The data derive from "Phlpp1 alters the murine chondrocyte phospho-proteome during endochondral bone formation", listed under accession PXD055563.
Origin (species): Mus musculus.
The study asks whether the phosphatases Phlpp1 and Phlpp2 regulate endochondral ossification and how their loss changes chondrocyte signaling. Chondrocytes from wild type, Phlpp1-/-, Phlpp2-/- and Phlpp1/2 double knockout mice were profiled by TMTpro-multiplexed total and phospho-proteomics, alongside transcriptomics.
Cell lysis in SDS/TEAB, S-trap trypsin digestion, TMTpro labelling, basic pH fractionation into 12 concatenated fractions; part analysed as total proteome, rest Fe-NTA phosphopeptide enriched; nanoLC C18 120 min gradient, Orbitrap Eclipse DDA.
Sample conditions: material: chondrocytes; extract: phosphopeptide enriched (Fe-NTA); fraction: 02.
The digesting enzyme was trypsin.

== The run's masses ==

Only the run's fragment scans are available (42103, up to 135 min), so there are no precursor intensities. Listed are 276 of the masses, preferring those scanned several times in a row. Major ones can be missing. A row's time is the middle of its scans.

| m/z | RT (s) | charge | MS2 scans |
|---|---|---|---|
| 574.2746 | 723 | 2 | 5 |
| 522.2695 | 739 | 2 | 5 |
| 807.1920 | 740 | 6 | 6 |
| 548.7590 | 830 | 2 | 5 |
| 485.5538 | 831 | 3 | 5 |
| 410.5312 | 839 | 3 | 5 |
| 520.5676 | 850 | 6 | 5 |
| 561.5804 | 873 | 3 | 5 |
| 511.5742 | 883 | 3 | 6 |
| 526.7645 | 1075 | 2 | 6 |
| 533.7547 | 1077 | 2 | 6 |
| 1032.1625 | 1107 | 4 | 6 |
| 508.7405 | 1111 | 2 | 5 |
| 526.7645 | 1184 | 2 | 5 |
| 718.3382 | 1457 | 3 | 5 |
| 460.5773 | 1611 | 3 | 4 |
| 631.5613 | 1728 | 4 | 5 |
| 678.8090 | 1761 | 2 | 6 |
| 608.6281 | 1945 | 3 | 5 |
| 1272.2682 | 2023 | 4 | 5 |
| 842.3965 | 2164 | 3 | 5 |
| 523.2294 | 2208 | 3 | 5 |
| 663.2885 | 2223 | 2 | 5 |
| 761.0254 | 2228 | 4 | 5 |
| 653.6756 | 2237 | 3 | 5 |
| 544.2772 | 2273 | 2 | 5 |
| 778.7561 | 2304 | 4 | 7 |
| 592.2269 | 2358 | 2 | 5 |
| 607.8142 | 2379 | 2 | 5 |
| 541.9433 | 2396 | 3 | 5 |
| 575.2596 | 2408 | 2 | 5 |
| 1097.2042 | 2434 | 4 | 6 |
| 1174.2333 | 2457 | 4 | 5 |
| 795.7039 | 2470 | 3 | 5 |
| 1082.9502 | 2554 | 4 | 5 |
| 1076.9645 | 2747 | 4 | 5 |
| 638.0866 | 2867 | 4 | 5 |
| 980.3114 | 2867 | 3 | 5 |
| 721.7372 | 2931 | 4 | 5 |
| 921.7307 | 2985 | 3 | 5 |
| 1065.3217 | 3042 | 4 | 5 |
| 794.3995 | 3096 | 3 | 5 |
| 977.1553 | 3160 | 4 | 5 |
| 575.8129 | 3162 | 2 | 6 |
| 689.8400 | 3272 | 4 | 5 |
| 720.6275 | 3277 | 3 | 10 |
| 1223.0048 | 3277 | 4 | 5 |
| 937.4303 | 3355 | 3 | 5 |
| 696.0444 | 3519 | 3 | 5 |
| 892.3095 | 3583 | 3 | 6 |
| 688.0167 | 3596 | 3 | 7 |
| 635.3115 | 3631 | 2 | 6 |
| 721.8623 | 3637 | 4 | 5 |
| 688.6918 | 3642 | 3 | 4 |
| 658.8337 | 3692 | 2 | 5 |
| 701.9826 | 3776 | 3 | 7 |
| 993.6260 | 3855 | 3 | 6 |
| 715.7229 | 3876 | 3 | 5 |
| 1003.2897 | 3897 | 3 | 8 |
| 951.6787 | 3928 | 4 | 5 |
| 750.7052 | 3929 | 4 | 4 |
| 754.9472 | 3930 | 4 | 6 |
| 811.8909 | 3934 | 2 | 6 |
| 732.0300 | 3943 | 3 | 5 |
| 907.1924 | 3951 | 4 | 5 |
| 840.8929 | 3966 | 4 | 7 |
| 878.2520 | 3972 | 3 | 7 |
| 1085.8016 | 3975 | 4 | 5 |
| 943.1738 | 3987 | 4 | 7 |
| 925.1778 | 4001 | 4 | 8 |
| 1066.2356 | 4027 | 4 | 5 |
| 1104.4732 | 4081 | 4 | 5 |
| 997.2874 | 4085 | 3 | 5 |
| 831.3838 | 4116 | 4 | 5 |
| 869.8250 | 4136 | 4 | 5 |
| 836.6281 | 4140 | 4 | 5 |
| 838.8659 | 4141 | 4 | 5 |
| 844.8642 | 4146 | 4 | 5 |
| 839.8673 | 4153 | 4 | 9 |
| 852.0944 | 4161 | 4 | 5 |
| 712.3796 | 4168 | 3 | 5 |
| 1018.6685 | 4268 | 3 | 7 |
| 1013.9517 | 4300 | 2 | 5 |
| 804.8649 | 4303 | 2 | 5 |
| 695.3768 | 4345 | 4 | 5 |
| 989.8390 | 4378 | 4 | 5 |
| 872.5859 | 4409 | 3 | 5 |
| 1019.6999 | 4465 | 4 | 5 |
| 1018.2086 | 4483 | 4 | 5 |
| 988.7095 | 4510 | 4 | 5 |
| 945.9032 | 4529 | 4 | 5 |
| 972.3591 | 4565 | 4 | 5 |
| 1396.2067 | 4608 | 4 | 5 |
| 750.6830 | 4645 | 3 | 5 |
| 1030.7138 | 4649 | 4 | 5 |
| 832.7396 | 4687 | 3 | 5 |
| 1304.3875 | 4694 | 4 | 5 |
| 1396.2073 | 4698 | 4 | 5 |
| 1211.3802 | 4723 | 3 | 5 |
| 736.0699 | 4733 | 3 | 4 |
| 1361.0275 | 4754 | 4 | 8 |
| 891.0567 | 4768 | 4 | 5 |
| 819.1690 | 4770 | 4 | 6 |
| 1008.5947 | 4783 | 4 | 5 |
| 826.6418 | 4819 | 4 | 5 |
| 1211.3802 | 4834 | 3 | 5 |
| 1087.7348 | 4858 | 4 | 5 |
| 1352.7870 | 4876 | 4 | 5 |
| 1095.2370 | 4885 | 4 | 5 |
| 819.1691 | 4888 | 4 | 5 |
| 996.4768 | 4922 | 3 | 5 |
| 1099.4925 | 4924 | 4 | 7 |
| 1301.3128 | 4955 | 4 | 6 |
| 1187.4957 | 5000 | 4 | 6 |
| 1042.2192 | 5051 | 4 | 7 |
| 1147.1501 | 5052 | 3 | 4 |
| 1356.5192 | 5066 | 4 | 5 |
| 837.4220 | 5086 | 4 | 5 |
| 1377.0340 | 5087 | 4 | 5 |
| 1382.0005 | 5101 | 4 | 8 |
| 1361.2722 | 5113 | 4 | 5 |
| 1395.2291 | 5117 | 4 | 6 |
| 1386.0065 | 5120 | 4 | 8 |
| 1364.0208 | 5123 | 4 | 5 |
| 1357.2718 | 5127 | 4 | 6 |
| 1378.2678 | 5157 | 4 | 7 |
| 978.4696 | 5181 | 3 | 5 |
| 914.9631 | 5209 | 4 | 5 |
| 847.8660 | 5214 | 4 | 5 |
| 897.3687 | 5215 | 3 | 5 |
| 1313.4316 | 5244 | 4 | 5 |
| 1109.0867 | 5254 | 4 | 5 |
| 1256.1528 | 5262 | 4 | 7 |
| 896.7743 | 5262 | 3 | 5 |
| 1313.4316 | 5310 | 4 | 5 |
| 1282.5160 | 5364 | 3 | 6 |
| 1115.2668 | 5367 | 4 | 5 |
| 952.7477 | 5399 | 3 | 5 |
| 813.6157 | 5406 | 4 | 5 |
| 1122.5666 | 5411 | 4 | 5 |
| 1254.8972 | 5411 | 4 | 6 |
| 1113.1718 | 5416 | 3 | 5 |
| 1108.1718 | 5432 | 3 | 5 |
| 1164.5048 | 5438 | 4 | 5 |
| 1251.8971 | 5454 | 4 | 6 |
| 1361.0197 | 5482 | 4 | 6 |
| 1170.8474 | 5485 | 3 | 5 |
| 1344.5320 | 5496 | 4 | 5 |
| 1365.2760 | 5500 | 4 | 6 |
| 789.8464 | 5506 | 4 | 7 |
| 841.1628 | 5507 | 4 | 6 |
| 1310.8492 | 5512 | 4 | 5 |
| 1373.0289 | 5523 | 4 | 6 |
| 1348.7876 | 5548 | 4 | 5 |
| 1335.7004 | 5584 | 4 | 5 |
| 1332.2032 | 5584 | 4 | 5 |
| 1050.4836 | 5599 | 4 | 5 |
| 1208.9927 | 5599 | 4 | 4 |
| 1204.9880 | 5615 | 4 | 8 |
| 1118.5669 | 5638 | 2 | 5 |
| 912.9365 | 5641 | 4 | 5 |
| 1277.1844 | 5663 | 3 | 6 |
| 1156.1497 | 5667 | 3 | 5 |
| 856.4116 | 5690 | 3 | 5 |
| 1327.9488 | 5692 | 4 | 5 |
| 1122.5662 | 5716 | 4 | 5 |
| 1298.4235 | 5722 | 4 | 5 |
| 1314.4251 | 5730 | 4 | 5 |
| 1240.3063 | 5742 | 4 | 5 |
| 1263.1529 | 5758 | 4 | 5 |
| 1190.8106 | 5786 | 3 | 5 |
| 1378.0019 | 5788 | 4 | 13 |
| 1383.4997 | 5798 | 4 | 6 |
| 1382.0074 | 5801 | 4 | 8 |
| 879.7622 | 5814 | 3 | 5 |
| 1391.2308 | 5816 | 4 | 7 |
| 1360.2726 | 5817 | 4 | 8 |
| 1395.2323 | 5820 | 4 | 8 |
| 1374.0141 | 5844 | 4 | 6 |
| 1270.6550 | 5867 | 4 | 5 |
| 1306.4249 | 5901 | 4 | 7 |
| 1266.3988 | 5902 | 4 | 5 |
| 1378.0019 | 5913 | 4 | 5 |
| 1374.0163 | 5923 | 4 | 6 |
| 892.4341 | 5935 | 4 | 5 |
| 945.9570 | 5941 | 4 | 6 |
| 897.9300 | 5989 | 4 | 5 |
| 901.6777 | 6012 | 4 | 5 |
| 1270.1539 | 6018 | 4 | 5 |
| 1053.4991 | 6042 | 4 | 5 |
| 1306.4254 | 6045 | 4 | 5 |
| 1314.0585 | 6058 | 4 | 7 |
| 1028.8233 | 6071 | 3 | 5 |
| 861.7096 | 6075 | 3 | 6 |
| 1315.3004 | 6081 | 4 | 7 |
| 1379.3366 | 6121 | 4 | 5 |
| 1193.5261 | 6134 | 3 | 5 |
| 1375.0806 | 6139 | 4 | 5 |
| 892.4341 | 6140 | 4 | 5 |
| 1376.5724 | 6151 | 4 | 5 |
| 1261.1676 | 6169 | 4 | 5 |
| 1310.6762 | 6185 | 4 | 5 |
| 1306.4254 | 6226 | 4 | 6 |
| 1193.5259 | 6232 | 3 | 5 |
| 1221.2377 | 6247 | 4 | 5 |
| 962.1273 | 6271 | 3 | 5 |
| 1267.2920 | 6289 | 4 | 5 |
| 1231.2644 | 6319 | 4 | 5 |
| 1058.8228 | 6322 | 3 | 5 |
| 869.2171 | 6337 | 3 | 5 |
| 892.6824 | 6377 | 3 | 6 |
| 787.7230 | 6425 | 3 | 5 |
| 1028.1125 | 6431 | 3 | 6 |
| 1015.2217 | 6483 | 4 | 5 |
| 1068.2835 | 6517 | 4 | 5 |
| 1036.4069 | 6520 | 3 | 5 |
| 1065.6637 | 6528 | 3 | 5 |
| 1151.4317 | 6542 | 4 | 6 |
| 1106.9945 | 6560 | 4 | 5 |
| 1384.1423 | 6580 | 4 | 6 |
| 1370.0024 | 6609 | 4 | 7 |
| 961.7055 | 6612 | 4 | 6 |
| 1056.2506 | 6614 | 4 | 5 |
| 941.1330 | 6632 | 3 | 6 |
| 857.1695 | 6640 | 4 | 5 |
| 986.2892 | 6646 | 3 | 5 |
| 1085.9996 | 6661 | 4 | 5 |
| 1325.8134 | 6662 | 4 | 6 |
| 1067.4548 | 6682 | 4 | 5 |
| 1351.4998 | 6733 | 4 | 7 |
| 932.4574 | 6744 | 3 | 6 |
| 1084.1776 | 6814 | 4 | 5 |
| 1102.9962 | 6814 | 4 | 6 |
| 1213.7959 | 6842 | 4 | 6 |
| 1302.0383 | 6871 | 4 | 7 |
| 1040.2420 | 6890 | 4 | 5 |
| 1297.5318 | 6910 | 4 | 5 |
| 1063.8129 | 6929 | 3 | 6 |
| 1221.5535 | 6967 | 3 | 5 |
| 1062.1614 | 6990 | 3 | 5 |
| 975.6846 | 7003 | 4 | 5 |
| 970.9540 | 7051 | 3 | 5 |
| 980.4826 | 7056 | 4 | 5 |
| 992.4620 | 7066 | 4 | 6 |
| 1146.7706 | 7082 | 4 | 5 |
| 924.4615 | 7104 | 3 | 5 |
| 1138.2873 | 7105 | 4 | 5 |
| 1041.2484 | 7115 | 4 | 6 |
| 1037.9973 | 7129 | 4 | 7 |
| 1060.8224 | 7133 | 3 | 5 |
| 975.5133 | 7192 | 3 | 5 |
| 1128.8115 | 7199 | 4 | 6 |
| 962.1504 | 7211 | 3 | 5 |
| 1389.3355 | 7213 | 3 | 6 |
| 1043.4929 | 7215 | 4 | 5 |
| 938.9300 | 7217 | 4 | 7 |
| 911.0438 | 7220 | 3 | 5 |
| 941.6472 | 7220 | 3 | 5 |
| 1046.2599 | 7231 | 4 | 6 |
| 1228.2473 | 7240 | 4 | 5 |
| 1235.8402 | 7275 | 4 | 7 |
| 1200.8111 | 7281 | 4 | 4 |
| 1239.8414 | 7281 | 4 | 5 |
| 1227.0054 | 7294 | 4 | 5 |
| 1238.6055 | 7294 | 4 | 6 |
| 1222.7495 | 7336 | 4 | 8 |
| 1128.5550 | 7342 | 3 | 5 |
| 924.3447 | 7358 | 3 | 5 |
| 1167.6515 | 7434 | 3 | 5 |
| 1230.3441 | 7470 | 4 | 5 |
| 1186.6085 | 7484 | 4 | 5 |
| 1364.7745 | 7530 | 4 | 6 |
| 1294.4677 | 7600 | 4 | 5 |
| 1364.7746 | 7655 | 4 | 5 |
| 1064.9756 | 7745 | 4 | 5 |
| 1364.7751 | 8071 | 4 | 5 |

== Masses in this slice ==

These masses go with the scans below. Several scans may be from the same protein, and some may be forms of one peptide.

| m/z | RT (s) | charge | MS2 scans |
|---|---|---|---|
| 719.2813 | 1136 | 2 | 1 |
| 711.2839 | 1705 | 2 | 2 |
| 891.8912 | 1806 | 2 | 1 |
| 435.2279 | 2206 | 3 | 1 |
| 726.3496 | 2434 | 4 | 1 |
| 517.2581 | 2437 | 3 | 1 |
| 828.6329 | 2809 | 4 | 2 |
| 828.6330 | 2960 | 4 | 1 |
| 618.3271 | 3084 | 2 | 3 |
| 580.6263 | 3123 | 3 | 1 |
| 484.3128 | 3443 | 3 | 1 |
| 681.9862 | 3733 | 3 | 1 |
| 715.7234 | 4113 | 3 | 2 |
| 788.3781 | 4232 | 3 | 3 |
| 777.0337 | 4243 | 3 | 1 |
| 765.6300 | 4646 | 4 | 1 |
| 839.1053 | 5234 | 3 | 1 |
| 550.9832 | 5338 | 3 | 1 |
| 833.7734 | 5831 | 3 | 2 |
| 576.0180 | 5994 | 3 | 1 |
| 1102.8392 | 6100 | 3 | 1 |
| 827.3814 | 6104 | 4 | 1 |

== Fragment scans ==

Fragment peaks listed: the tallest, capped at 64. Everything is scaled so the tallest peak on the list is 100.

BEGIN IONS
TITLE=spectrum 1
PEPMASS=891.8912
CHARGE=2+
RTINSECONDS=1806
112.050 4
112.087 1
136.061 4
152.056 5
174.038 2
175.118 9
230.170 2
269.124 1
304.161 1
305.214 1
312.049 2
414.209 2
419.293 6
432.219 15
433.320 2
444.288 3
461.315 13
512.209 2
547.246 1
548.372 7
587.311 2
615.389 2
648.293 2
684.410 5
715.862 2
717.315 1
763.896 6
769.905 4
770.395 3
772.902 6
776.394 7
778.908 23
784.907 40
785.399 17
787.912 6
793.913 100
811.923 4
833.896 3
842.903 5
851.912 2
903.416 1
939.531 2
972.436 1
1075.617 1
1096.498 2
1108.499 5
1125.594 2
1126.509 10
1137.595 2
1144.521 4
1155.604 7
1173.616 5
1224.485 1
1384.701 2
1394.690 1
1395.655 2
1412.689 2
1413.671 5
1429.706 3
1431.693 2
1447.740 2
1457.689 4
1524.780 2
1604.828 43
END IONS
Match: [TMTpro]-RPGS[Phospho]VSS[Phospho]TDQER (confidence 0.60); [TMTpro]-RPGS[Phospho]VS[Phospho]STDQER (confidence 0.20); [TMTpro]-RPGS[Phospho]VSST[Phospho]DQER (confidence 0.05)
Protein: Probable E3 ubiquitin-protein ligase IRF2BPL (Irf2bpl, Q8K3X4)
Ion assignments (best match): 175.118 -> y1, 304.161 -> y2, 432.219 -> y3, 547.246 -> y4, 648.293 -> y5, 461.315 -> b1, 615.389 -> b3, 414.209 -> y3-H2O, 717.315 -> y6-H3PO4, 903.416 -> y8-H3PO4, 1224.485 -> y11-H3PO4, 684.410 -> b4-H3PO4, 433.320 -> a1, 842.903 -> precursor-H3PO4 2+, 112.087 -> imm R-NH3, 305.214 -> intact tag

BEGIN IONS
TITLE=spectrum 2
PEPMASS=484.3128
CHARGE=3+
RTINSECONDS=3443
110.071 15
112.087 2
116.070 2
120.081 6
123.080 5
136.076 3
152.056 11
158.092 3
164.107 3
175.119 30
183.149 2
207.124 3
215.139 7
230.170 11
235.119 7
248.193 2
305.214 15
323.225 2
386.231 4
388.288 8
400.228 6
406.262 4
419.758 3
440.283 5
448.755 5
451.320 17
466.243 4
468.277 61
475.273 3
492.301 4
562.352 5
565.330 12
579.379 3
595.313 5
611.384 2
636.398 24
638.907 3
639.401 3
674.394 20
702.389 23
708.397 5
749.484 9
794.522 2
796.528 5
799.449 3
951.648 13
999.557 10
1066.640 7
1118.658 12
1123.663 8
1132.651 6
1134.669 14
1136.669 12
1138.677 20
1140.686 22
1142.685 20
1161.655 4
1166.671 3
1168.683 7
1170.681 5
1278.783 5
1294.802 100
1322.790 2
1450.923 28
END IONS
Match: unassigned

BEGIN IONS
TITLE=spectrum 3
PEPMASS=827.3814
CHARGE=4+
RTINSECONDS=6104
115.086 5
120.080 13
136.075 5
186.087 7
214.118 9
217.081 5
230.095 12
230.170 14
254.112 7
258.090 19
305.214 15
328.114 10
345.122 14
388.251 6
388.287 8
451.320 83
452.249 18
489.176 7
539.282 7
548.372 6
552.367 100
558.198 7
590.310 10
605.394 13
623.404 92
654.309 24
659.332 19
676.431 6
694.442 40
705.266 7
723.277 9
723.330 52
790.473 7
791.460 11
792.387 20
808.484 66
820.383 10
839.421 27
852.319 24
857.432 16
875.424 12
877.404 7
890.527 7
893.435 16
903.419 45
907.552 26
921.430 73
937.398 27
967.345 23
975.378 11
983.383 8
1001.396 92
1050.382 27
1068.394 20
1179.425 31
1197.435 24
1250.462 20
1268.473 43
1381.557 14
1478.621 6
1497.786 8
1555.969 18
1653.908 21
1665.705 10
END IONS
Match: [TMTpro]-M[Oxidation]SDS[Phospho]PTPC[Carbamidomethyl]SGSSFEDTEALVNAATK[TMTpro] (confidence 0.95)
Protein: Transforming acidic coiled-coil-containing protein 2 (Tacc2, Q9JJG0)
Ion assignments: 451.320 -> y1, 552.367 -> y2, 623.404 -> y3, 694.442 -> y4, 808.484 -> y5, 907.552 -> y6, 452.249 -> b1, 539.282 -> b2, 654.309 -> b3, 605.394 -> y3-H2O, 676.431 -> y4-H2O, 790.473 -> y5-H2O, 791.460 -> y5-NH3, 890.527 -> y6-NH3, 590.310 -> b3-CH4SO, 723.330 -> b4-H3PO4, 820.383 -> b5-H3PO4, 921.430 -> b6-H3PO4, 1001.396 -> b6-H2O, 186.087 -> int. NA, 214.118 -> int. VN, 217.081 -> int. DT, 230.095 -> int. PC[Carbamidomethyl]-CO, 258.090 -> int. PC[Carbamidomethyl], 345.122 -> int. PC[Carbamidomethyl]S, 489.176 -> int. PC[Carbamidomethyl]SGS, 120.080 -> imm F, 305.214 -> intact tag

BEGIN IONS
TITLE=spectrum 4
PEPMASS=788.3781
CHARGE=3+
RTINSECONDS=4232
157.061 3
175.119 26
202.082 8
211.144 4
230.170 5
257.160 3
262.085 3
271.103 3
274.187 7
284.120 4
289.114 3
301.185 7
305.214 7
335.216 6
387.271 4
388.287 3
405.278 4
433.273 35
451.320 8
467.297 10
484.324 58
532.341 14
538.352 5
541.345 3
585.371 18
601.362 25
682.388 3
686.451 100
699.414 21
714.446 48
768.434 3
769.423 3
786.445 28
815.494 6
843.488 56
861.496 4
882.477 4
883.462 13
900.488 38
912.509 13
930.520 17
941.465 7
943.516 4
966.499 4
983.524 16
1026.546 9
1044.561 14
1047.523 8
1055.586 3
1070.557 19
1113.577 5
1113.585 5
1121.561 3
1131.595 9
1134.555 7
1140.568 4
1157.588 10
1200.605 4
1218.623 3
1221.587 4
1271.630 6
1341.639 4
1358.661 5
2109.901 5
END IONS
Match: [TMTpro]-QVS[Phospho]LESNSSM[Oxidation]NSNTPLVR (confidence 0.99)
Protein: Fibroblast growth factor receptor (Fgfr3, Q3UPE1)
Ion assignments: 175.119 -> y1, 274.187 -> y2, 387.271 -> y3, 484.324 -> y4, 585.371 -> y5, 699.414 -> y6, 786.445 -> y7, 900.488 -> y8, 1047.523 -> y9, 1134.555 -> y10, 1221.587 -> y11, 433.273 -> b1, 532.341 -> b2, 941.465 -> b5, 257.160 -> y2-NH3, 467.297 -> y4-NH3, 682.388 -> y6-NH3, 768.434 -> y7-H2O, 769.423 -> y7-NH3, 882.477 -> y8-H2O, 883.462 -> y8-NH3, 983.524 -> y9-CH4SO, 1070.557 -> y10-CH4SO, 1157.588 -> y11-CH4SO, 1271.630 -> y12-CH4SO, 1358.661 -> y13-CH4SO, 601.362 -> b3-H3PO4, 714.446 -> b4-H3PO4, 843.488 -> b5-H3PO4, 930.520 -> b6-H3PO4, 1044.561 -> b7-H3PO4, 1131.595 -> b8-H3PO4, 1218.623 -> b9-H3PO4, 405.278 -> a1, 202.082 -> int. SN, 211.144 -> int. PL, 262.085 -> int. M[Oxidation]N, 271.103 -> int. SNS-H2O, 289.114 -> int. SNS, 305.214 -> intact tag

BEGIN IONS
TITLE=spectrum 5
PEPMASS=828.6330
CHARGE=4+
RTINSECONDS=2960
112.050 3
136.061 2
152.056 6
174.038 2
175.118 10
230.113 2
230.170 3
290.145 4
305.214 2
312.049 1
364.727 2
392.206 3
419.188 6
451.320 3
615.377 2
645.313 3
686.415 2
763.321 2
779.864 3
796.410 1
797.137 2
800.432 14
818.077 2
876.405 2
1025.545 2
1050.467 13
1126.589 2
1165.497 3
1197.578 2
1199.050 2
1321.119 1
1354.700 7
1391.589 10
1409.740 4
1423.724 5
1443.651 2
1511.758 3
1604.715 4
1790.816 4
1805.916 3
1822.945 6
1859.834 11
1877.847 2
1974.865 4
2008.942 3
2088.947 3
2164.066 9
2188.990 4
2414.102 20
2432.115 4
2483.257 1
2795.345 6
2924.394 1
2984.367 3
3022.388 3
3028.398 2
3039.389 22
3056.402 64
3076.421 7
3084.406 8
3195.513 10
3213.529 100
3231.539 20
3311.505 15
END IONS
Match: [TMTpro]-SHRDPQTLDS[Phospho]SVGRPEDSSLTQDEDR (confidence 0.90); [TMTpro]-SHRDPQTLDSS[Phospho]VGRPEDSSLTQDEDR (confidence 0.05)
Protein: Macrophage colony-stimulating factor 1 (Csf1, P07141)
Ion assignments (best match): 175.118 -> y1, 290.145 -> y2, 419.188 -> y3, 763.321 -> y6, 876.405 -> y7, 1050.467 -> y9, 1165.497 -> y10, 1391.589 -> y12, 1604.715 -> y14, 1790.816 -> y16, 800.432 -> b4, 1025.545 -> b6, 1126.589 -> b7, 1354.700 -> b9, 3022.388 -> b24, 1859.834 -> y17-H3PO4, 1974.865 -> y18-H3PO4, 2188.990 -> y20-H3PO4, 2414.102 -> y22-H3PO4, 392.206 -> b4-NH3 2+, 1423.724 -> b10-H3PO4, 1822.945 -> b14-H3PO4, 2164.066 -> b17-H3PO4, 2795.345 -> b23-H3PO4, 2924.394 -> b24-H3PO4, 3311.505 -> precursor, 305.214 -> intact tag

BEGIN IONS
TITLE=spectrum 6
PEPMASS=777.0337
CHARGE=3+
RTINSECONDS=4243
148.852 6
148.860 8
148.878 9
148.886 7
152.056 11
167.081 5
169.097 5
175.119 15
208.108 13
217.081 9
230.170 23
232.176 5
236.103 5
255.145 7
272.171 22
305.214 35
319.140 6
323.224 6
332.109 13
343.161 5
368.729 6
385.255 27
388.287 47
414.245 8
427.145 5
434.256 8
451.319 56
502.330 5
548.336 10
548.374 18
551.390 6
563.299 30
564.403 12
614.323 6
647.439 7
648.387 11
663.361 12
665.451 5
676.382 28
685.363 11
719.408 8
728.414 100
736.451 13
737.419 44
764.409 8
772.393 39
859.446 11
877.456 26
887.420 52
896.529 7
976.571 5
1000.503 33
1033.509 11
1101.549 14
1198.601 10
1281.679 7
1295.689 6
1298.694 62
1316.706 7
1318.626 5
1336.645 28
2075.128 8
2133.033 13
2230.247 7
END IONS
Match: [Acetyl]-ATDDK[TMTpro]SS[Phospho]PTLDSANDLPR (confidence 0.65); [Acetyl]-ATDDK[TMTpro]S[Phospho]SPTLDSANDLPR (confidence 0.30)
Protein: 1-phosphatidylinositol 3-phosphate 5-kinase (Pikfyve, Q9Z1T6)
Ion assignments (best match): 175.119 -> y1, 272.171 -> y2, 385.255 -> y3, 614.323 -> y5, 685.363 -> y6, 772.393 -> y7, 887.420 -> y8, 1000.503 -> y9, 1101.549 -> y10, 1198.601 -> y11, 877.456 -> b5, 255.145 -> y2-NH3, 427.145 -> b4-H2O, 859.446 -> b5-H2O, 1033.509 -> b7-H3PO4, 332.109 -> int. TDD, 343.161 -> int. NDL, 663.361 -> int. DDK[TMTpro], 764.409 -> int. TDDK[TMTpro], 305.214 -> intact tag

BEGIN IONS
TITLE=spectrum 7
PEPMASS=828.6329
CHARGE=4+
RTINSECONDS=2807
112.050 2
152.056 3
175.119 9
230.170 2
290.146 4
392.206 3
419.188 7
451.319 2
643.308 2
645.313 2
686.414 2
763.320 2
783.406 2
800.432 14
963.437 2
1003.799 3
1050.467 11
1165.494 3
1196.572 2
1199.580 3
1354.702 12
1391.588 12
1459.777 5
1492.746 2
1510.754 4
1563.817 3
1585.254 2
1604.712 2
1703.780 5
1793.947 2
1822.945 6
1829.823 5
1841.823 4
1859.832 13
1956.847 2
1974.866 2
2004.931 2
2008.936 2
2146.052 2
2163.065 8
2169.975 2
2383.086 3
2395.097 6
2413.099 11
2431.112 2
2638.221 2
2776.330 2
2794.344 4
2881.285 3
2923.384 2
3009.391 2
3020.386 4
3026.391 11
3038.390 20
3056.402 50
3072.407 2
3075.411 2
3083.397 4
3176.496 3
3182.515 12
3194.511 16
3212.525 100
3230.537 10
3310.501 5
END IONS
Same precursor as scan 5, but 3 min earlier. A modification may sit on another residue here, which would move the fragments between the two sites. Shared peaks include that scan's y1, y2, y3, y6, y9, y10, y12 and y14.
Match: [TMTpro]-SHRDPQTLDSS[Phospho]VGRPEDSSLTQDEDR (confidence 0.75); [TMTpro]-SHRDPQTLDS[Phospho]SVGRPEDSSLTQDEDR (confidence 0.25)
Protein: Macrophage colony-stimulating factor 1 (Csf1, P07141)
Ion assignments (best match): 175.119 -> y1, 290.146 -> y2, 419.188 -> y3, 763.320 -> y6, 963.437 -> y8, 1050.467 -> y9, 1165.494 -> y10, 1391.588 -> y12, 1604.712 -> y14, 1703.780 -> y15, 800.432 -> b4, 1354.702 -> b9, 1859.832 -> y17-H3PO4, 1974.866 -> y18-H3PO4, 783.406 -> b4-NH3, 392.206 -> b4-NH3 2+, 1510.754 -> b11-H3PO4, 1822.945 -> b14-H3PO4

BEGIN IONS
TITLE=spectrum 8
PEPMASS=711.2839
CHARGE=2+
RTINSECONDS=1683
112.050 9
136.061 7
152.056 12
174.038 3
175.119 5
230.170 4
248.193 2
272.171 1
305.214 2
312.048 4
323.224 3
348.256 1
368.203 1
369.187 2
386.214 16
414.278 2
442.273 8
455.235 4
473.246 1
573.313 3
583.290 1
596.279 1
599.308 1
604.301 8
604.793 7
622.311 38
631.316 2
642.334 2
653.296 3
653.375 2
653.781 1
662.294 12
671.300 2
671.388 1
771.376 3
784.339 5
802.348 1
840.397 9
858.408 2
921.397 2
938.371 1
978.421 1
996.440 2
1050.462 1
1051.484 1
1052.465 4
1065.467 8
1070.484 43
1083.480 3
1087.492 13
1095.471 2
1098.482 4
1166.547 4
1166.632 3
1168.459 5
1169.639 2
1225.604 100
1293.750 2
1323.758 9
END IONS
Match: [TMTpro]-HMS[Phospho]ES[Phospho]PNR (confidence 0.90)
Protein: Peptidyl-prolyl cis-trans isomerase G (Ppig, A2AR02)
Ion assignments: 175.119 -> y1, 386.214 -> y3, 442.273 -> b1, 573.313 -> b2, 368.203 -> y3-H2O, 369.187 -> y3-NH3, 455.235 -> y4-H3PO4, 642.334 -> b3-H3PO4, 771.376 -> b4-H3PO4, 938.371 -> b5-H3PO4, 414.278 -> a1, 662.294 -> precursor-H3PO4 2+, 305.214 -> intact tag

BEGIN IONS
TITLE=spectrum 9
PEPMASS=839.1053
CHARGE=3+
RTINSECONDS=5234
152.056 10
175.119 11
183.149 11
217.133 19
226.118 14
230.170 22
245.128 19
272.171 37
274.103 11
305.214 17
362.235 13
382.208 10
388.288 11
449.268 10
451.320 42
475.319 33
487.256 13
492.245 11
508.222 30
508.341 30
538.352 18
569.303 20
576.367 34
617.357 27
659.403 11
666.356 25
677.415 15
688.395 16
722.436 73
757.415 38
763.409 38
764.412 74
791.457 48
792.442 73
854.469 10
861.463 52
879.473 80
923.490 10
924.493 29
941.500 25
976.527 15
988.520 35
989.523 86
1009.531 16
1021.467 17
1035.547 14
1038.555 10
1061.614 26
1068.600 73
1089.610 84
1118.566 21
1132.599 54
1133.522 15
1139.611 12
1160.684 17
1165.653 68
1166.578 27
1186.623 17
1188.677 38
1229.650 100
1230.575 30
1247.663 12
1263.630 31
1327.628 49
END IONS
Match: [TMTpro]-GLTTDSPIVPPPM[Oxidation]S[Phospho]PSSK[TMTpro] (confidence 0.98)
Protein: Cytoplasmic dynein 1 intermediate chain 2 (Dync1i2, O88487)
Ion assignments: 451.320 -> y1, 538.352 -> y2, 722.436 -> y4, 1133.522 -> y7, 1230.575 -> y8, 1327.628 -> y9, 362.235 -> b1, 475.319 -> b2, 576.367 -> b3, 677.415 -> b4, 792.442 -> b5, 879.473 -> b6, 976.527 -> b7, 1089.610 -> b8, 1188.677 -> b9, 791.457 -> y5-H3PO4, 1035.547 -> y7-H3PO4, 1132.599 -> y8-H3PO4, 1166.578 -> y8-CH4SO, 1229.650 -> y9-H3PO4, 1263.630 -> y9-CH4SO, 659.403 -> b4-H2O, 861.463 -> b6-H2O, 1061.614 -> a8, 1160.684 -> a9, 305.214 -> intact tag

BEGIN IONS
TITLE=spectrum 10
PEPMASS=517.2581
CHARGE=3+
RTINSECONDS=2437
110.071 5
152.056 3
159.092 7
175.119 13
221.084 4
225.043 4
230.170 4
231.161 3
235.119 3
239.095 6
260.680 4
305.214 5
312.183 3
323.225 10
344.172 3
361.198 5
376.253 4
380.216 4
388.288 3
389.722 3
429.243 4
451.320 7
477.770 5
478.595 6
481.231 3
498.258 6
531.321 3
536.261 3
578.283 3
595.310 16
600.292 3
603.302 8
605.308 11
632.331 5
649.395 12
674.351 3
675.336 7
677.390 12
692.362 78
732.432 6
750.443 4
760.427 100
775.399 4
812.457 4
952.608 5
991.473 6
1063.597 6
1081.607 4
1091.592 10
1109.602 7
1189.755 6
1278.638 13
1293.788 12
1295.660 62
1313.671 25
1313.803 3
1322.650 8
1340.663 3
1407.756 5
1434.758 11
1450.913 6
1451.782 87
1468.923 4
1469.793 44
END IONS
Match: [TMTpro]-RSET[Phospho]PPHWR (confidence 0.99)
Protein: Peptidyl-prolyl cis-trans isomerase G (Ppig, A2AR02)
Ion assignments: 175.119 -> y1, 361.198 -> y2, 498.258 -> y3, 595.310 -> y4, 692.362 -> y5, 231.161 -> b1 2+, 677.390 -> b3, 344.172 -> y2-NH3, 481.231 -> y3-NH3, 578.283 -> y4-NH3, 675.336 -> y5-NH3, 775.399 -> y6-H3PO4, 991.473 -> y8-H3PO4, 531.321 -> b2-NH3, 760.427 -> b4-H3PO4, 429.243 -> b5-H3PO4 2+, 477.770 -> b6-H3PO4 2+, 1091.592 -> b7-H3PO4, 649.395 -> a3, 235.119 -> int. PH, 110.071 -> imm H, 159.092 -> imm W, 305.214 -> intact tag

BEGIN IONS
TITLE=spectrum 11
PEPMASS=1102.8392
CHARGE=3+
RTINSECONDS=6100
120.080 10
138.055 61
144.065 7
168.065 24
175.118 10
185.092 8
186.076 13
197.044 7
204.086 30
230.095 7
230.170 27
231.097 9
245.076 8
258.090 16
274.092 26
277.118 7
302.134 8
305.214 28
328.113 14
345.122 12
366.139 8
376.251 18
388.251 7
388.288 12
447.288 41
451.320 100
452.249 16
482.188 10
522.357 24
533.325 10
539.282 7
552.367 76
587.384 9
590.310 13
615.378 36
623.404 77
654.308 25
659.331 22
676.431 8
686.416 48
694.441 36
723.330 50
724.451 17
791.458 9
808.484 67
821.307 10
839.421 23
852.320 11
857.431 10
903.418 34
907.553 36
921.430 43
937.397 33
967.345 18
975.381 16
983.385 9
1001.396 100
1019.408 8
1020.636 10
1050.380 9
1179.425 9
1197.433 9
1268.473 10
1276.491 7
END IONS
Same neutral mass as scan 3, at another charge and at about the same time. The peaks in common include scan 3's b2, b3, y1, y2, y3, y4, y5 and y6.
Match: [TMTpro]-M[Oxidation]SDS[Phospho]PTPC[Carbamidomethyl]SGSSFEDTEALVNAATK[TMTpro] (confidence 0.99)
Protein: Transforming acidic coiled-coil-containing protein 2 (Tacc2, Q9JJG0)
Ion assignments: 451.320 -> y1, 552.367 -> y2, 623.404 -> y3, 694.441 -> y4, 808.484 -> y5, 907.553 -> y6, 1020.636 -> y7, 452.249 -> b1, 539.282 -> b2, 654.308 -> b3, 821.307 -> b4, 1019.408 -> b6, 1276.491 -> b8, 676.431 -> y4-H2O, 791.458 -> y5-NH3, 590.310 -> b3-CH4SO, 723.330 -> b4-H3PO4, 921.430 -> b6-H3PO4, 1001.396 -> b6-H2O, 230.095 -> int. PC[Carbamidomethyl]-CO, 231.097 -> int. TE, 245.076 -> int. ED, 258.090 -> int. PC[Carbamidomethyl], 277.118 -> int. FE, 302.134 -> int. TEA, 345.122 -> int. PC[Carbamidomethyl]S, 120.080 -> imm F, 305.214 -> intact tag

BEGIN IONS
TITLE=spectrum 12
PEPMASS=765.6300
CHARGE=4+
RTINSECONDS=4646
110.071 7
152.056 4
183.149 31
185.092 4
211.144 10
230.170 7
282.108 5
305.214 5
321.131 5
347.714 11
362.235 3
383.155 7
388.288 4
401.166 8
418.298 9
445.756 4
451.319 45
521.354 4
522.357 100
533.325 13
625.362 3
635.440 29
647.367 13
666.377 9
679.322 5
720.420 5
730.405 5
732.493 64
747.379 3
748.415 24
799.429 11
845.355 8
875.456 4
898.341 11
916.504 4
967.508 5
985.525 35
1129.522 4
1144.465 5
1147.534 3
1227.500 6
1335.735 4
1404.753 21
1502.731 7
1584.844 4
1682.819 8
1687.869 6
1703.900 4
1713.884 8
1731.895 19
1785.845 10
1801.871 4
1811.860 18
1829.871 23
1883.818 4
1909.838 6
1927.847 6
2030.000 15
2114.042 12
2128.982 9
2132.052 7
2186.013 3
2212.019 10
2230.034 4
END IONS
Match: [TMTpro]-LDNTPAS[Phospho]PPRS[Phospho]PTEPSDTPIAK[TMTpro] (confidence 0.50); [TMTpro]-LDNTPAS[Phospho]PPRSPT[Phospho]EPSDTPIAK[TMTpro] (confidence 0.20); [TMTpro]-LDNTPAS[Phospho]PPRSPTEPS[Phospho]DTPIAK[TMTpro] (confidence 0.15); [TMTpro]-LDNTPAS[Phospho]PPRSPTEPSDT[Phospho]PIAK[TMTpro] (confidence 0.10)
Protein: Transforming acidic coiled-coil-containing protein 2 (Tacc2, Q9JJG0)
Ion assignments (best match): 451.319 -> y1, 522.357 -> y2, 635.440 -> y3, 732.493 -> y4, 730.405 -> y11 2+, 418.298 -> b1, 533.325 -> b2, 647.367 -> b3, 748.415 -> b4, 916.504 -> b6, 1927.847 -> b14, 1147.534 -> y18-H2O 2+, 985.525 -> b7-H3PO4, 1335.735 -> b10-H3PO4, 1502.731 -> b11-H3PO4, 1829.871 -> b14-H3PO4, 1909.838 -> b14-H2O, 2128.982 -> b17-H3PO4, 2230.034 -> b18-H3PO4, 720.420 -> a4, 183.149 -> int. PI-CO, 185.092 -> int. PS, 211.144 -> int. PI, 401.166 -> int. PSDT, 305.214 -> intact tag

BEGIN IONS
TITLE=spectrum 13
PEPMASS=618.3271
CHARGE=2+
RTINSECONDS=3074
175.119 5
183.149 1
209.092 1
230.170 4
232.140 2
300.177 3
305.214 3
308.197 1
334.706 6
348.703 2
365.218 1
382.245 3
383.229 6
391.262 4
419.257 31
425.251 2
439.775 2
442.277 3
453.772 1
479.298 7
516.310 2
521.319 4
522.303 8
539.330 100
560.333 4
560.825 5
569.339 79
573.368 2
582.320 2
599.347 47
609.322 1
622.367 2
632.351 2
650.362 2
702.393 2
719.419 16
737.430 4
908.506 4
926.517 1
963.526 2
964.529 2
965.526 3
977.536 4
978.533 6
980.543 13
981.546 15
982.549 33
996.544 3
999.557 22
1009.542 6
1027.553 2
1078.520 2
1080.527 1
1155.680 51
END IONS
Match: [TMTpro]-NPT[Phospho]PPIGR (confidence 0.90)
Ion assignments: 175.119 -> y1, 232.140 -> y2, 442.277 -> y4, 539.330 -> y5, 419.257 -> b1, 516.310 -> b2, 425.251 -> y4-NH3, 522.303 -> y5-NH3, 622.367 -> y6-H3PO4, 719.419 -> y7-H3PO4, 599.347 -> b3-H3PO4, 391.262 -> a1, 569.339 -> precursor-H3PO4 2+, 609.322 -> precursor-H2O 2+, 308.197 -> int. PPI, 365.218 -> int. PPIG, 305.214 -> intact tag

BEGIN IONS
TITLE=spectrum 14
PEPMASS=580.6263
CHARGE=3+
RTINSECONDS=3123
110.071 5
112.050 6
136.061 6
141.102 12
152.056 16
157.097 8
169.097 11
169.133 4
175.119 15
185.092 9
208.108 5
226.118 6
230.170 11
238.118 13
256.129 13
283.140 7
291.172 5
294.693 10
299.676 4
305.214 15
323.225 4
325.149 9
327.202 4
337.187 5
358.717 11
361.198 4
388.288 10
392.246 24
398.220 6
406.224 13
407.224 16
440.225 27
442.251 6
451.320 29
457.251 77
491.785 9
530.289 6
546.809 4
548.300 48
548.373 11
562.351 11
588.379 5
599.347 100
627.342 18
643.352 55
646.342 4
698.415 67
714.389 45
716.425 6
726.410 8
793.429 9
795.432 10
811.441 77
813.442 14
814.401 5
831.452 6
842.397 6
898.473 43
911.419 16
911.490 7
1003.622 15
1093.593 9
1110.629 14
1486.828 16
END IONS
Match: [TMTpro]-SSS[Phospho]PVSPASVPGQR (confidence 0.75); [TMTpro]-SS[Phospho]SPVSPASVPGQR (confidence 0.20)
Protein: Probable E3 ubiquitin-protein ligase IRF2BPL (Irf2bpl, Q8K3X4)
Ion assignments (best match): 175.119 -> y1, 457.251 -> y4, 643.352 -> y6, 714.389 -> y7, 811.441 -> y8, 406.224 -> y8 2+, 898.473 -> y9, 392.246 -> b1, 842.397 -> b5, 440.225 -> y4-NH3, 793.429 -> y8-H2O, 548.300 -> b3-H3PO4, 831.452 -> b6-H3PO4, 911.419 -> b6-H2O, 814.401 -> a5, 141.102 -> int. PA-CO, 157.097 -> int. SP-CO, 169.097 -> int. PA, 185.092 -> int. SP, 238.118 -> int. SPA-H2O, 256.129 -> int. SPA, 283.140 -> int. PGQ, 305.214 -> intact tag

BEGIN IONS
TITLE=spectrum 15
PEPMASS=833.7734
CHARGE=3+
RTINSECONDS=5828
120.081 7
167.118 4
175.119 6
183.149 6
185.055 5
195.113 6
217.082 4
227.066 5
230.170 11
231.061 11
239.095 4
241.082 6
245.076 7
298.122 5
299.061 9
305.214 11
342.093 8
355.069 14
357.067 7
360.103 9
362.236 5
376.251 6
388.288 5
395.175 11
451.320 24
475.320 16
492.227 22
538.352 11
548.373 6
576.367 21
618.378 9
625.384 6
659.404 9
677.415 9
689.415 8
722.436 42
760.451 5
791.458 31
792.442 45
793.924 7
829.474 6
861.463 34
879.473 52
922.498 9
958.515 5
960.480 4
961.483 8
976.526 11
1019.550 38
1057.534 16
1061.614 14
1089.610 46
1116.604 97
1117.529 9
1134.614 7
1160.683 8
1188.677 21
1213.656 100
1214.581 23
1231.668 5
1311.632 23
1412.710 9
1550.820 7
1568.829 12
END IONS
Compared with scan 9, the neutral mass is about 16.00 Da lighter. Shared peaks include scan 9's b5, b6, b7, b8, b9, y1, y2 and y4. Shifted by that mass: scan 9's y7 to 1117.529, y8 to 1214.581, y9 to 1311.632.
Match: [TMTpro]-GLTTDSPIVPPPMS[Phospho]PSSK[TMTpro] (confidence 0.99)
Protein: Cytoplasmic dynein 1 intermediate chain 2 (Dync1i2, O88487)
Ion assignments: 451.320 -> y1, 538.352 -> y2, 625.384 -> y3, 722.436 -> y4, 1117.529 -> y7, 1214.581 -> y8, 1311.632 -> y9, 362.236 -> b1, 475.320 -> b2, 576.367 -> b3, 677.415 -> b4, 792.442 -> b5, 879.473 -> b6, 976.526 -> b7, 1089.610 -> b8, 1188.677 -> b9, 791.458 -> y5-H3PO4, 922.498 -> y6-H3PO4, 1019.550 -> y7-H3PO4, 1116.604 -> y8-H3PO4, 1213.656 -> y9-H3PO4, 659.404 -> b4-H2O, 861.463 -> b6-H2O, 958.515 -> b7-H2O, 548.373 -> a3, 1061.614 -> a8, 1160.683 -> a9, 167.118 -> int. PP-CO, 195.113 -> int. PP, 217.082 -> int. TD, 305.214 -> intact tag

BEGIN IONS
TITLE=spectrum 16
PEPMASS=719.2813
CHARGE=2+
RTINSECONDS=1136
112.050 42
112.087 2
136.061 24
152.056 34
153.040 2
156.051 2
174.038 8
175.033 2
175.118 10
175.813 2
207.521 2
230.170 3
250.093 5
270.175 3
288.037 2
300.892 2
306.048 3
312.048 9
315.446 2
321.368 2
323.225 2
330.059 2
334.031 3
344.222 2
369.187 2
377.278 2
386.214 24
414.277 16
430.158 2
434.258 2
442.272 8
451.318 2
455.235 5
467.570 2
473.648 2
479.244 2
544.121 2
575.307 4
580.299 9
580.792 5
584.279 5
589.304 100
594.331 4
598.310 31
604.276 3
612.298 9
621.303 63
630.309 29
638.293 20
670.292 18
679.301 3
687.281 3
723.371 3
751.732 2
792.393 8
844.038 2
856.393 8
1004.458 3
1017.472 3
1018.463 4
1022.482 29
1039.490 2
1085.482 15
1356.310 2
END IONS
Against scan 8, this peptide measures about 15.99 Da heavier. Recurring here: scan 8's b1, y1 and y3. Moved by the same mass: scan 8's b2 to 589.304.
Match: [TMTpro]-HM[Oxidation]S[Phospho]ES[Phospho]PNR (confidence 0.99)
Protein: Peptidyl-prolyl cis-trans isomerase G (Ppig, A2AR02)
Ion assignments: 175.118 -> y1, 386.214 -> y3, 442.272 -> b1, 589.304 -> b2, 369.187 -> y3-NH3, 455.235 -> y4-H3PO4, 584.279 -> y5-H3PO4, 414.277 -> a1, 670.292 -> precursor-H3PO4 2+, 687.281 -> precursor-CH4SO 2+, 112.087 -> imm R-NH3

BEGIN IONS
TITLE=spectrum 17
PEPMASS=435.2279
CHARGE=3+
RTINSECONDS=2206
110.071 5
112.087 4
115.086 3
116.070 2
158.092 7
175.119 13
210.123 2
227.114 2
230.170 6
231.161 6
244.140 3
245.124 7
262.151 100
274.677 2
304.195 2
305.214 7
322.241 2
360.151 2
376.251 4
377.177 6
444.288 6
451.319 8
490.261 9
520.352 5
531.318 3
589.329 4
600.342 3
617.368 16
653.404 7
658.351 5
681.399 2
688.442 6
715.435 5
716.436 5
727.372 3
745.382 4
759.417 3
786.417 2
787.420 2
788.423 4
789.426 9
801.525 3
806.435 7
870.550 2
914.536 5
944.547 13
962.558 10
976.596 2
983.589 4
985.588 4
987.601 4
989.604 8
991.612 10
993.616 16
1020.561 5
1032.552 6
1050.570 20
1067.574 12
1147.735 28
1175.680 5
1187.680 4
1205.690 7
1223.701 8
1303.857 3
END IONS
Match: [TMTpro]-RSS[Phospho]VLDSR (confidence 0.98)
Protein: 1-phosphatidylinositol 3-phosphate 5-kinase (Pikfyve, Q9Z1T6)
Ion assignments: 175.119 -> y1, 262.151 -> y2, 377.177 -> y3, 490.261 -> y4, 589.329 -> y5, 231.161 -> b1 2+, 274.677 -> b2 2+, 158.092 -> y1-NH3, 244.140 -> y2-H2O, 245.124 -> y2-NH3, 360.151 -> y3-NH3, 658.351 -> y6-H3PO4, 745.382 -> y7-H3PO4, 531.318 -> b2-NH3, 617.368 -> b3-H3PO4, 716.436 -> b4-H3PO4, 944.547 -> b6-H3PO4, 520.352 -> a2, 112.087 -> imm R-NH3, 305.214 -> intact tag

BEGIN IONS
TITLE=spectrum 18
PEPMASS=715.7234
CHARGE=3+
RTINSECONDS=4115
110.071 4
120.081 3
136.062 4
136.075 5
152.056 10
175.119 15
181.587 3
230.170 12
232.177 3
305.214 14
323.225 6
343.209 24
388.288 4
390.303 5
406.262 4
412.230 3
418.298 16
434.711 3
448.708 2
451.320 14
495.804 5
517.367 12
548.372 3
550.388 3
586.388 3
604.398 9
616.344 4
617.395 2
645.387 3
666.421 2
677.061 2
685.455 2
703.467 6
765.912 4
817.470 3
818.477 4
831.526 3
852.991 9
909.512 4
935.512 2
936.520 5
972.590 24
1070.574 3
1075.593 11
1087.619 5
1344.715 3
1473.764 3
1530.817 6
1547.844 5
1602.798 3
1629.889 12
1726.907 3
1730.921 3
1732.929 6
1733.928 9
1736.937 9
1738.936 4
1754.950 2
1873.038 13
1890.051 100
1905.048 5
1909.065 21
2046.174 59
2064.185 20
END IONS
Match: [TMTpro]-LVSVQEDAGK[TMTpro]S[Phospho]PAR (confidence 0.99)
Protein: 1-phosphatidylinositol 3-phosphate 5-kinase (Pikfyve, Q9Z1T6)
Ion assignments: 175.119 -> y1, 343.209 -> y3, 1070.574 -> y7, 418.298 -> b1, 517.367 -> b2, 604.398 -> b3, 703.467 -> b4, 831.526 -> b5, 1075.593 -> b7, 818.477 -> b10 2+, 412.230 -> y4-H3PO4, 972.590 -> y7-H3PO4, 1087.619 -> y8-H3PO4, 1344.715 -> y10-H3PO4, 1530.817 -> y12-H3PO4, 765.912 -> y12-H3PO4 2+, 1629.889 -> y13-H3PO4, 586.388 -> b3-H2O, 685.455 -> b4-H2O, 852.991 -> b11-H3PO4 2+, 390.303 -> a1, 305.214 -> intact tag

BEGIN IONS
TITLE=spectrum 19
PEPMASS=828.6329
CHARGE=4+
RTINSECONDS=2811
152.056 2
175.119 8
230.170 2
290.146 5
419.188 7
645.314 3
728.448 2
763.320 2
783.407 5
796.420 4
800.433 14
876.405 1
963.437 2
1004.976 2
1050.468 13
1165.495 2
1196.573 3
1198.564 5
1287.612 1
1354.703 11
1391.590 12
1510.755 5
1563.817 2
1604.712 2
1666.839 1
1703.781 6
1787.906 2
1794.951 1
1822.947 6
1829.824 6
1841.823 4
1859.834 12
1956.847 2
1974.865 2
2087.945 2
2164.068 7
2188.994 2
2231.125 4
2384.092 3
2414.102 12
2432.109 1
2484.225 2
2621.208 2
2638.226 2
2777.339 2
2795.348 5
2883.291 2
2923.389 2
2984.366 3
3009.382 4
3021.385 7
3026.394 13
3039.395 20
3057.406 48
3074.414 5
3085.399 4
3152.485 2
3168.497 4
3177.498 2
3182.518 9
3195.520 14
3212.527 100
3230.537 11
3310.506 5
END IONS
Same precursor as scan 5, but 2 min earlier. A modification may sit on another residue here, which would move the fragments between the two sites. Recurring here: scan 5's y2, y3, y6, y7, y9, y10, y12 and y14.
Match: [TMTpro]-SHRDPQTLDSS[Phospho]VGRPEDSSLTQDEDR (confidence 0.65); [TMTpro]-SHRDPQTLDS[Phospho]SVGRPEDSSLTQDEDR (confidence 0.30)
Protein: Macrophage colony-stimulating factor 1 (Csf1, P07141)
Ion assignments (best match): 175.119 -> y1, 290.146 -> y2, 419.188 -> y3, 763.320 -> y6, 876.405 -> y7, 963.437 -> y8, 1050.468 -> y9, 1165.495 -> y10, 1391.590 -> y12, 1604.712 -> y14, 1703.781 -> y15, 800.433 -> b4, 1354.703 -> b9, 1859.834 -> y17-H3PO4, 1974.865 -> y18-H3PO4, 2087.945 -> y19-H3PO4, 2188.994 -> y20-H3PO4, 2414.102 -> y22-H3PO4, 783.407 -> b4-NH3, 1510.755 -> b11-H3PO4, 1666.839 -> b13-H3PO4, 1822.947 -> b14-H3PO4, 2164.068 -> b17-H3PO4, 2795.348 -> b23-H3PO4, 3039.395 -> b25-H3PO4

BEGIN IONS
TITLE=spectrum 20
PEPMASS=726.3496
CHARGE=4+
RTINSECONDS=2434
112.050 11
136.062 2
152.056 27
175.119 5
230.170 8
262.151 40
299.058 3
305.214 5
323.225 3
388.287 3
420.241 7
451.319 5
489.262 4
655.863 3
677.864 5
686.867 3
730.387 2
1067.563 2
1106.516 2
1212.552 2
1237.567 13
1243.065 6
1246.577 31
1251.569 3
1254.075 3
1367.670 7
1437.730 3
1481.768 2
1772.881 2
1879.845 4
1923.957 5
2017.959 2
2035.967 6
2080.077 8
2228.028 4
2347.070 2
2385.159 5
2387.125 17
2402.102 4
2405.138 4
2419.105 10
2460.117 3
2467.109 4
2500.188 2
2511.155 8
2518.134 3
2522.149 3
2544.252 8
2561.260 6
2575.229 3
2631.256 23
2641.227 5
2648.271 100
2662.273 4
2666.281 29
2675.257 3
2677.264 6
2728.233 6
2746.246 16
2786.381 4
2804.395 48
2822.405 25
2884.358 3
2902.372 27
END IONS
Match: [TMTpro]-DS[Phospho]EEEK[TMTpro]EGNEEEK[TMTpro]DSR (confidence 0.90)
Protein: Terminal uridylyltransferase 4 (Tut4, B2RX14)
Ion assignments: 175.119 -> y1, 262.151 -> y2, 1067.563 -> y6, 1367.670 -> y9, 420.241 -> b1, 2641.227 -> b14, 2385.159 -> y15-H3PO4, 489.262 -> b2-H3PO4, 1437.730 -> b7-H3PO4, 2902.372 -> precursor, 305.214 -> intact tag

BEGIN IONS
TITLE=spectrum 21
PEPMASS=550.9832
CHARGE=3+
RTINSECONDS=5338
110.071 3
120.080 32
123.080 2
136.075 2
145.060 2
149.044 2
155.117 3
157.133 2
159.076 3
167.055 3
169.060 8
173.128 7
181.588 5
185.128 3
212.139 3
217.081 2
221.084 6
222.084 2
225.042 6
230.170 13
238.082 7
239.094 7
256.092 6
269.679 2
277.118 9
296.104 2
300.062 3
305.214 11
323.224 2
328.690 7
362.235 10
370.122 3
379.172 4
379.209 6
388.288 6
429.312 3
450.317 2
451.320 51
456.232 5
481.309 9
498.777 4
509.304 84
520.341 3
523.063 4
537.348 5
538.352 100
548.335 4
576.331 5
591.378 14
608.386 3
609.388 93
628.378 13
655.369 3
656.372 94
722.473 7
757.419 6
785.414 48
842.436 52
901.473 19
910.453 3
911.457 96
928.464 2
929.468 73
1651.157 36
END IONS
Match: [TMTpro]-GFFEGSIASK[TMTpro] (confidence 0.99)
Protein: Coatomer subunit alpha (Copa, Q8CIE6)
Ion assignments: 451.320 -> y1, 538.352 -> y2, 269.679 -> y2 2+, 609.388 -> y3, 722.473 -> y4, 362.235 -> b1, 509.304 -> b2, 656.372 -> b3, 785.414 -> b4, 842.436 -> b5, 929.468 -> b6, 520.341 -> y2-H2O, 591.378 -> y3-H2O, 911.457 -> b6-H2O, 481.309 -> a2, 628.378 -> a3, 757.419 -> a4, 901.473 -> a6, 145.060 -> int. GS, 157.133 -> int. IA-CO, 159.076 -> int. AS, 185.128 -> int. IA, 277.118 -> int. FE, 120.080 -> imm F, 305.214 -> intact tag

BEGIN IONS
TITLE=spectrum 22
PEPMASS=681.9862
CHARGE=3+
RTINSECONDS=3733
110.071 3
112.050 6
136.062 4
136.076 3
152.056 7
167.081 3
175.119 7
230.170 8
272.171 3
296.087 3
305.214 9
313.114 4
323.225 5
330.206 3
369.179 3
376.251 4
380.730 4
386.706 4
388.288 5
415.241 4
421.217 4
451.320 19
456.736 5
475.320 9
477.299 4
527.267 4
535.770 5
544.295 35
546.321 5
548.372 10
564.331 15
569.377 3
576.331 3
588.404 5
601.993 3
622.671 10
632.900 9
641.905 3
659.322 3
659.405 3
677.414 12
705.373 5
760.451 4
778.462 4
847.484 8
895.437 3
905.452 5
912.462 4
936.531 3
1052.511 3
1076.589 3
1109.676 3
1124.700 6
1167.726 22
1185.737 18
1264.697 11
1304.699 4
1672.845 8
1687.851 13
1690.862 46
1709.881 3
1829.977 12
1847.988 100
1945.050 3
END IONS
Match: [TMTpro]-TASLTSAAS[Phospho]IDGS[Phospho]RSR (confidence 0.50); [TMTpro]-TASLTSAAS[Phospho]IDGSRS[Phospho]R (confidence 0.40)
Protein: Protein NDRG2 (Ndrg2, Q9QYG0)
Ion assignments (best match): 175.119 -> y1, 477.299 -> b2, 564.331 -> b3, 677.414 -> b4, 778.462 -> b5, 936.531 -> b7, 544.295 -> y5-H3PO4, 659.322 -> y6-H3PO4, 386.706 -> y7-H3PO4 2+, 546.321 -> b3-H2O, 659.405 -> b4-H2O, 760.451 -> b5-H2O, 847.484 -> b6-H2O, 1076.589 -> b9-H3PO4, 1304.699 -> b11-H3PO4, 305.214 -> intact tag

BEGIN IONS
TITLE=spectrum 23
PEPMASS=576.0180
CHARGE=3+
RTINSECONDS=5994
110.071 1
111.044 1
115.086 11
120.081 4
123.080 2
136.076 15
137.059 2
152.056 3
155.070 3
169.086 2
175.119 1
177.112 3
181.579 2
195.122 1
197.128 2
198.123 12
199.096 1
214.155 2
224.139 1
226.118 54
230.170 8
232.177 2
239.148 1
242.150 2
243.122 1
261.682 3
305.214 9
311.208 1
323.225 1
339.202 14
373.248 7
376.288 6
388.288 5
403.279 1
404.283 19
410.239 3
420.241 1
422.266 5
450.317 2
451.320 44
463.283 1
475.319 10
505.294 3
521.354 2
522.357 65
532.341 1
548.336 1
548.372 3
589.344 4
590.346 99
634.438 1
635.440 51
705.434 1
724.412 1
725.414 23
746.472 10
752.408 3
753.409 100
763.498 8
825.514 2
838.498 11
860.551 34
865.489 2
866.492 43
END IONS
Match: [TMTpro]-VADYIPQLAK[TMTpro] (confidence 0.99)
Protein: Glutaminase kidney isoform, mitochondrial (Gls, D3Z7P3)
Ion assignments: 451.320 -> y1, 522.357 -> y2, 261.682 -> y2 2+, 635.440 -> y3, 763.498 -> y4, 860.551 -> y5, 404.283 -> b1, 475.319 -> b2, 590.346 -> b3, 753.409 -> b4, 866.492 -> b5, 746.472 -> y4-NH3, 422.266 -> y5-NH3 2+, 376.288 -> a1, 725.414 -> a4, 838.498 -> a5, 198.123 -> int. PQ-CO, 214.155 -> int. QL-CO, 226.118 -> int. PQ, 242.150 -> int. QL, 339.202 -> int. IPQ, 410.239 -> int. PQLA, 136.076 -> imm Y, 305.214 -> intact tag

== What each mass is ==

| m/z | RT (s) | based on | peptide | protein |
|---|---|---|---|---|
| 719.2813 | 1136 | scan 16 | [TMTpro]-HM[Oxidation]S[Phospho]ES[Phospho]PNR | Ppig |
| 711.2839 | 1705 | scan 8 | [TMTpro]-HMS[Phospho]ES[Phospho]PNR | Ppig |
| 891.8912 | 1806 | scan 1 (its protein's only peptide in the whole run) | [TMTpro]-RPGS[Phospho]VSS[Phospho]TDQER (site uncertain) | Irf2bpl (rests on one peptide) |
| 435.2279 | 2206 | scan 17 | [TMTpro]-RSS[Phospho]VLDSR | Pikfyve |
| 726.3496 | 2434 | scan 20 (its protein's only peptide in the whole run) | [TMTpro]-DS[Phospho]EEEK[TMTpro]EGNEEEK[TMTpro]DSR | Tut4 (rests on one peptide) |
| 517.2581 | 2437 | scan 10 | [TMTpro]-RSET[Phospho]PPHWR | Ppig |
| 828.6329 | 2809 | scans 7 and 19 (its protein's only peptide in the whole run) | [TMTpro]-SHRDPQTLDSS[Phospho]VGRPEDSSLTQDEDR (site uncertain) | Csf1 (rests on one peptide) |
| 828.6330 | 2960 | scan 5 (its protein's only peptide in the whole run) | [TMTpro]-SHRDPQTLDS[Phospho]SVGRPEDSSLTQDEDR (site uncertain) | Csf1 (rests on one peptide) |
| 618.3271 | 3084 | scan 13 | [TMTpro]-NPT[Phospho]PPIGR | - |
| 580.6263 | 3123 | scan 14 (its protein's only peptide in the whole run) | [TMTpro]-SSS[Phospho]PVSPASVPGQR (site uncertain) | Irf2bpl (rests on one peptide) |
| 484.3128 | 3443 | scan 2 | unassigned | - |
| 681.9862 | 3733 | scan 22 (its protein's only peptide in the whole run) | [TMTpro]-TASLTSAAS[Phospho]IDGS[Phospho]RSR (site uncertain) | Ndrg2 (rests on one peptide) |
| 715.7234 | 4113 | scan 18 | [TMTpro]-LVSVQEDAGK[TMTpro]S[Phospho]PAR | Pikfyve |
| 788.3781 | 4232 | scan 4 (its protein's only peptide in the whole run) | [TMTpro]-QVS[Phospho]LESNSSM[Oxidation]NSNTPLVR | Fgfr3 (rests on one peptide) |
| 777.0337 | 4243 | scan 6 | [Acetyl]-ATDDK[TMTpro]SS[Phospho]PTLDSANDLPR (site uncertain) | Pikfyve |
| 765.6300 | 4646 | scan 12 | [TMTpro]-LDNTPAS[Phospho]PPRS[Phospho]PTEPSDTPIAK[TMTpro] (site uncertain) | Tacc2 |
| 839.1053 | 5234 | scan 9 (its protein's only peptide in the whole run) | [TMTpro]-GLTTDSPIVPPPM[Oxidation]S[Phospho]PSSK[TMTpro] | Dync1i2 (rests on one peptide) |
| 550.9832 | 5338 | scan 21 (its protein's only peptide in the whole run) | [TMTpro]-GFFEGSIASK[TMTpro] | Copa (rests on one peptide) |
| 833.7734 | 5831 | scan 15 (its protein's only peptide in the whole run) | [TMTpro]-GLTTDSPIVPPPMS[Phospho]PSSK[TMTpro] | Dync1i2 (rests on one peptide) |
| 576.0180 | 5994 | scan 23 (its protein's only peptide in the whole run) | [TMTpro]-VADYIPQLAK[TMTpro] | Gls (rests on one peptide) |
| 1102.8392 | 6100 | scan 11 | [TMTpro]-M[Oxidation]SDS[Phospho]PTPC[Carbamidomethyl]SGSSFEDTEALVNAATK[TMTpro] | Tacc2 |
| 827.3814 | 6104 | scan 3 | [TMTpro]-M[Oxidation]SDS[Phospho]PTPC[Carbamidomethyl]SGSSFEDTEALVNAATK[TMTpro] | Tacc2 |

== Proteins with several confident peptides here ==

- Scans 1 and 14: 2 peptides of Probable E3 ubiquitin-protein ligase IRF2BPL (Irf2bpl, Q8K3X4). These scans cover residues 310-321 and 636-649 of its 775 residues.
- Scans 3, 11 and 12: 2 peptides of Transforming acidic coiled-coil-containing protein 2 (Tacc2, Q9JJG0). These scans cover residues 504-525 and 768-792 of its 1149 residues.
- Scans 6, 17 and 18: 3 peptides of 1-phosphatidylinositol 3-phosphate 5-kinase (Pikfyve, Q9Z1T6). These scans cover residues 2-19, 103-110 and 289-302 of its 2097 residues.
- Scans 8, 10 and 16: 2 peptides of Peptidyl-prolyl cis-trans isomerase G (Ppig, A2AR02). These scans cover residues 353-361 and 409-416 of its 752 residues.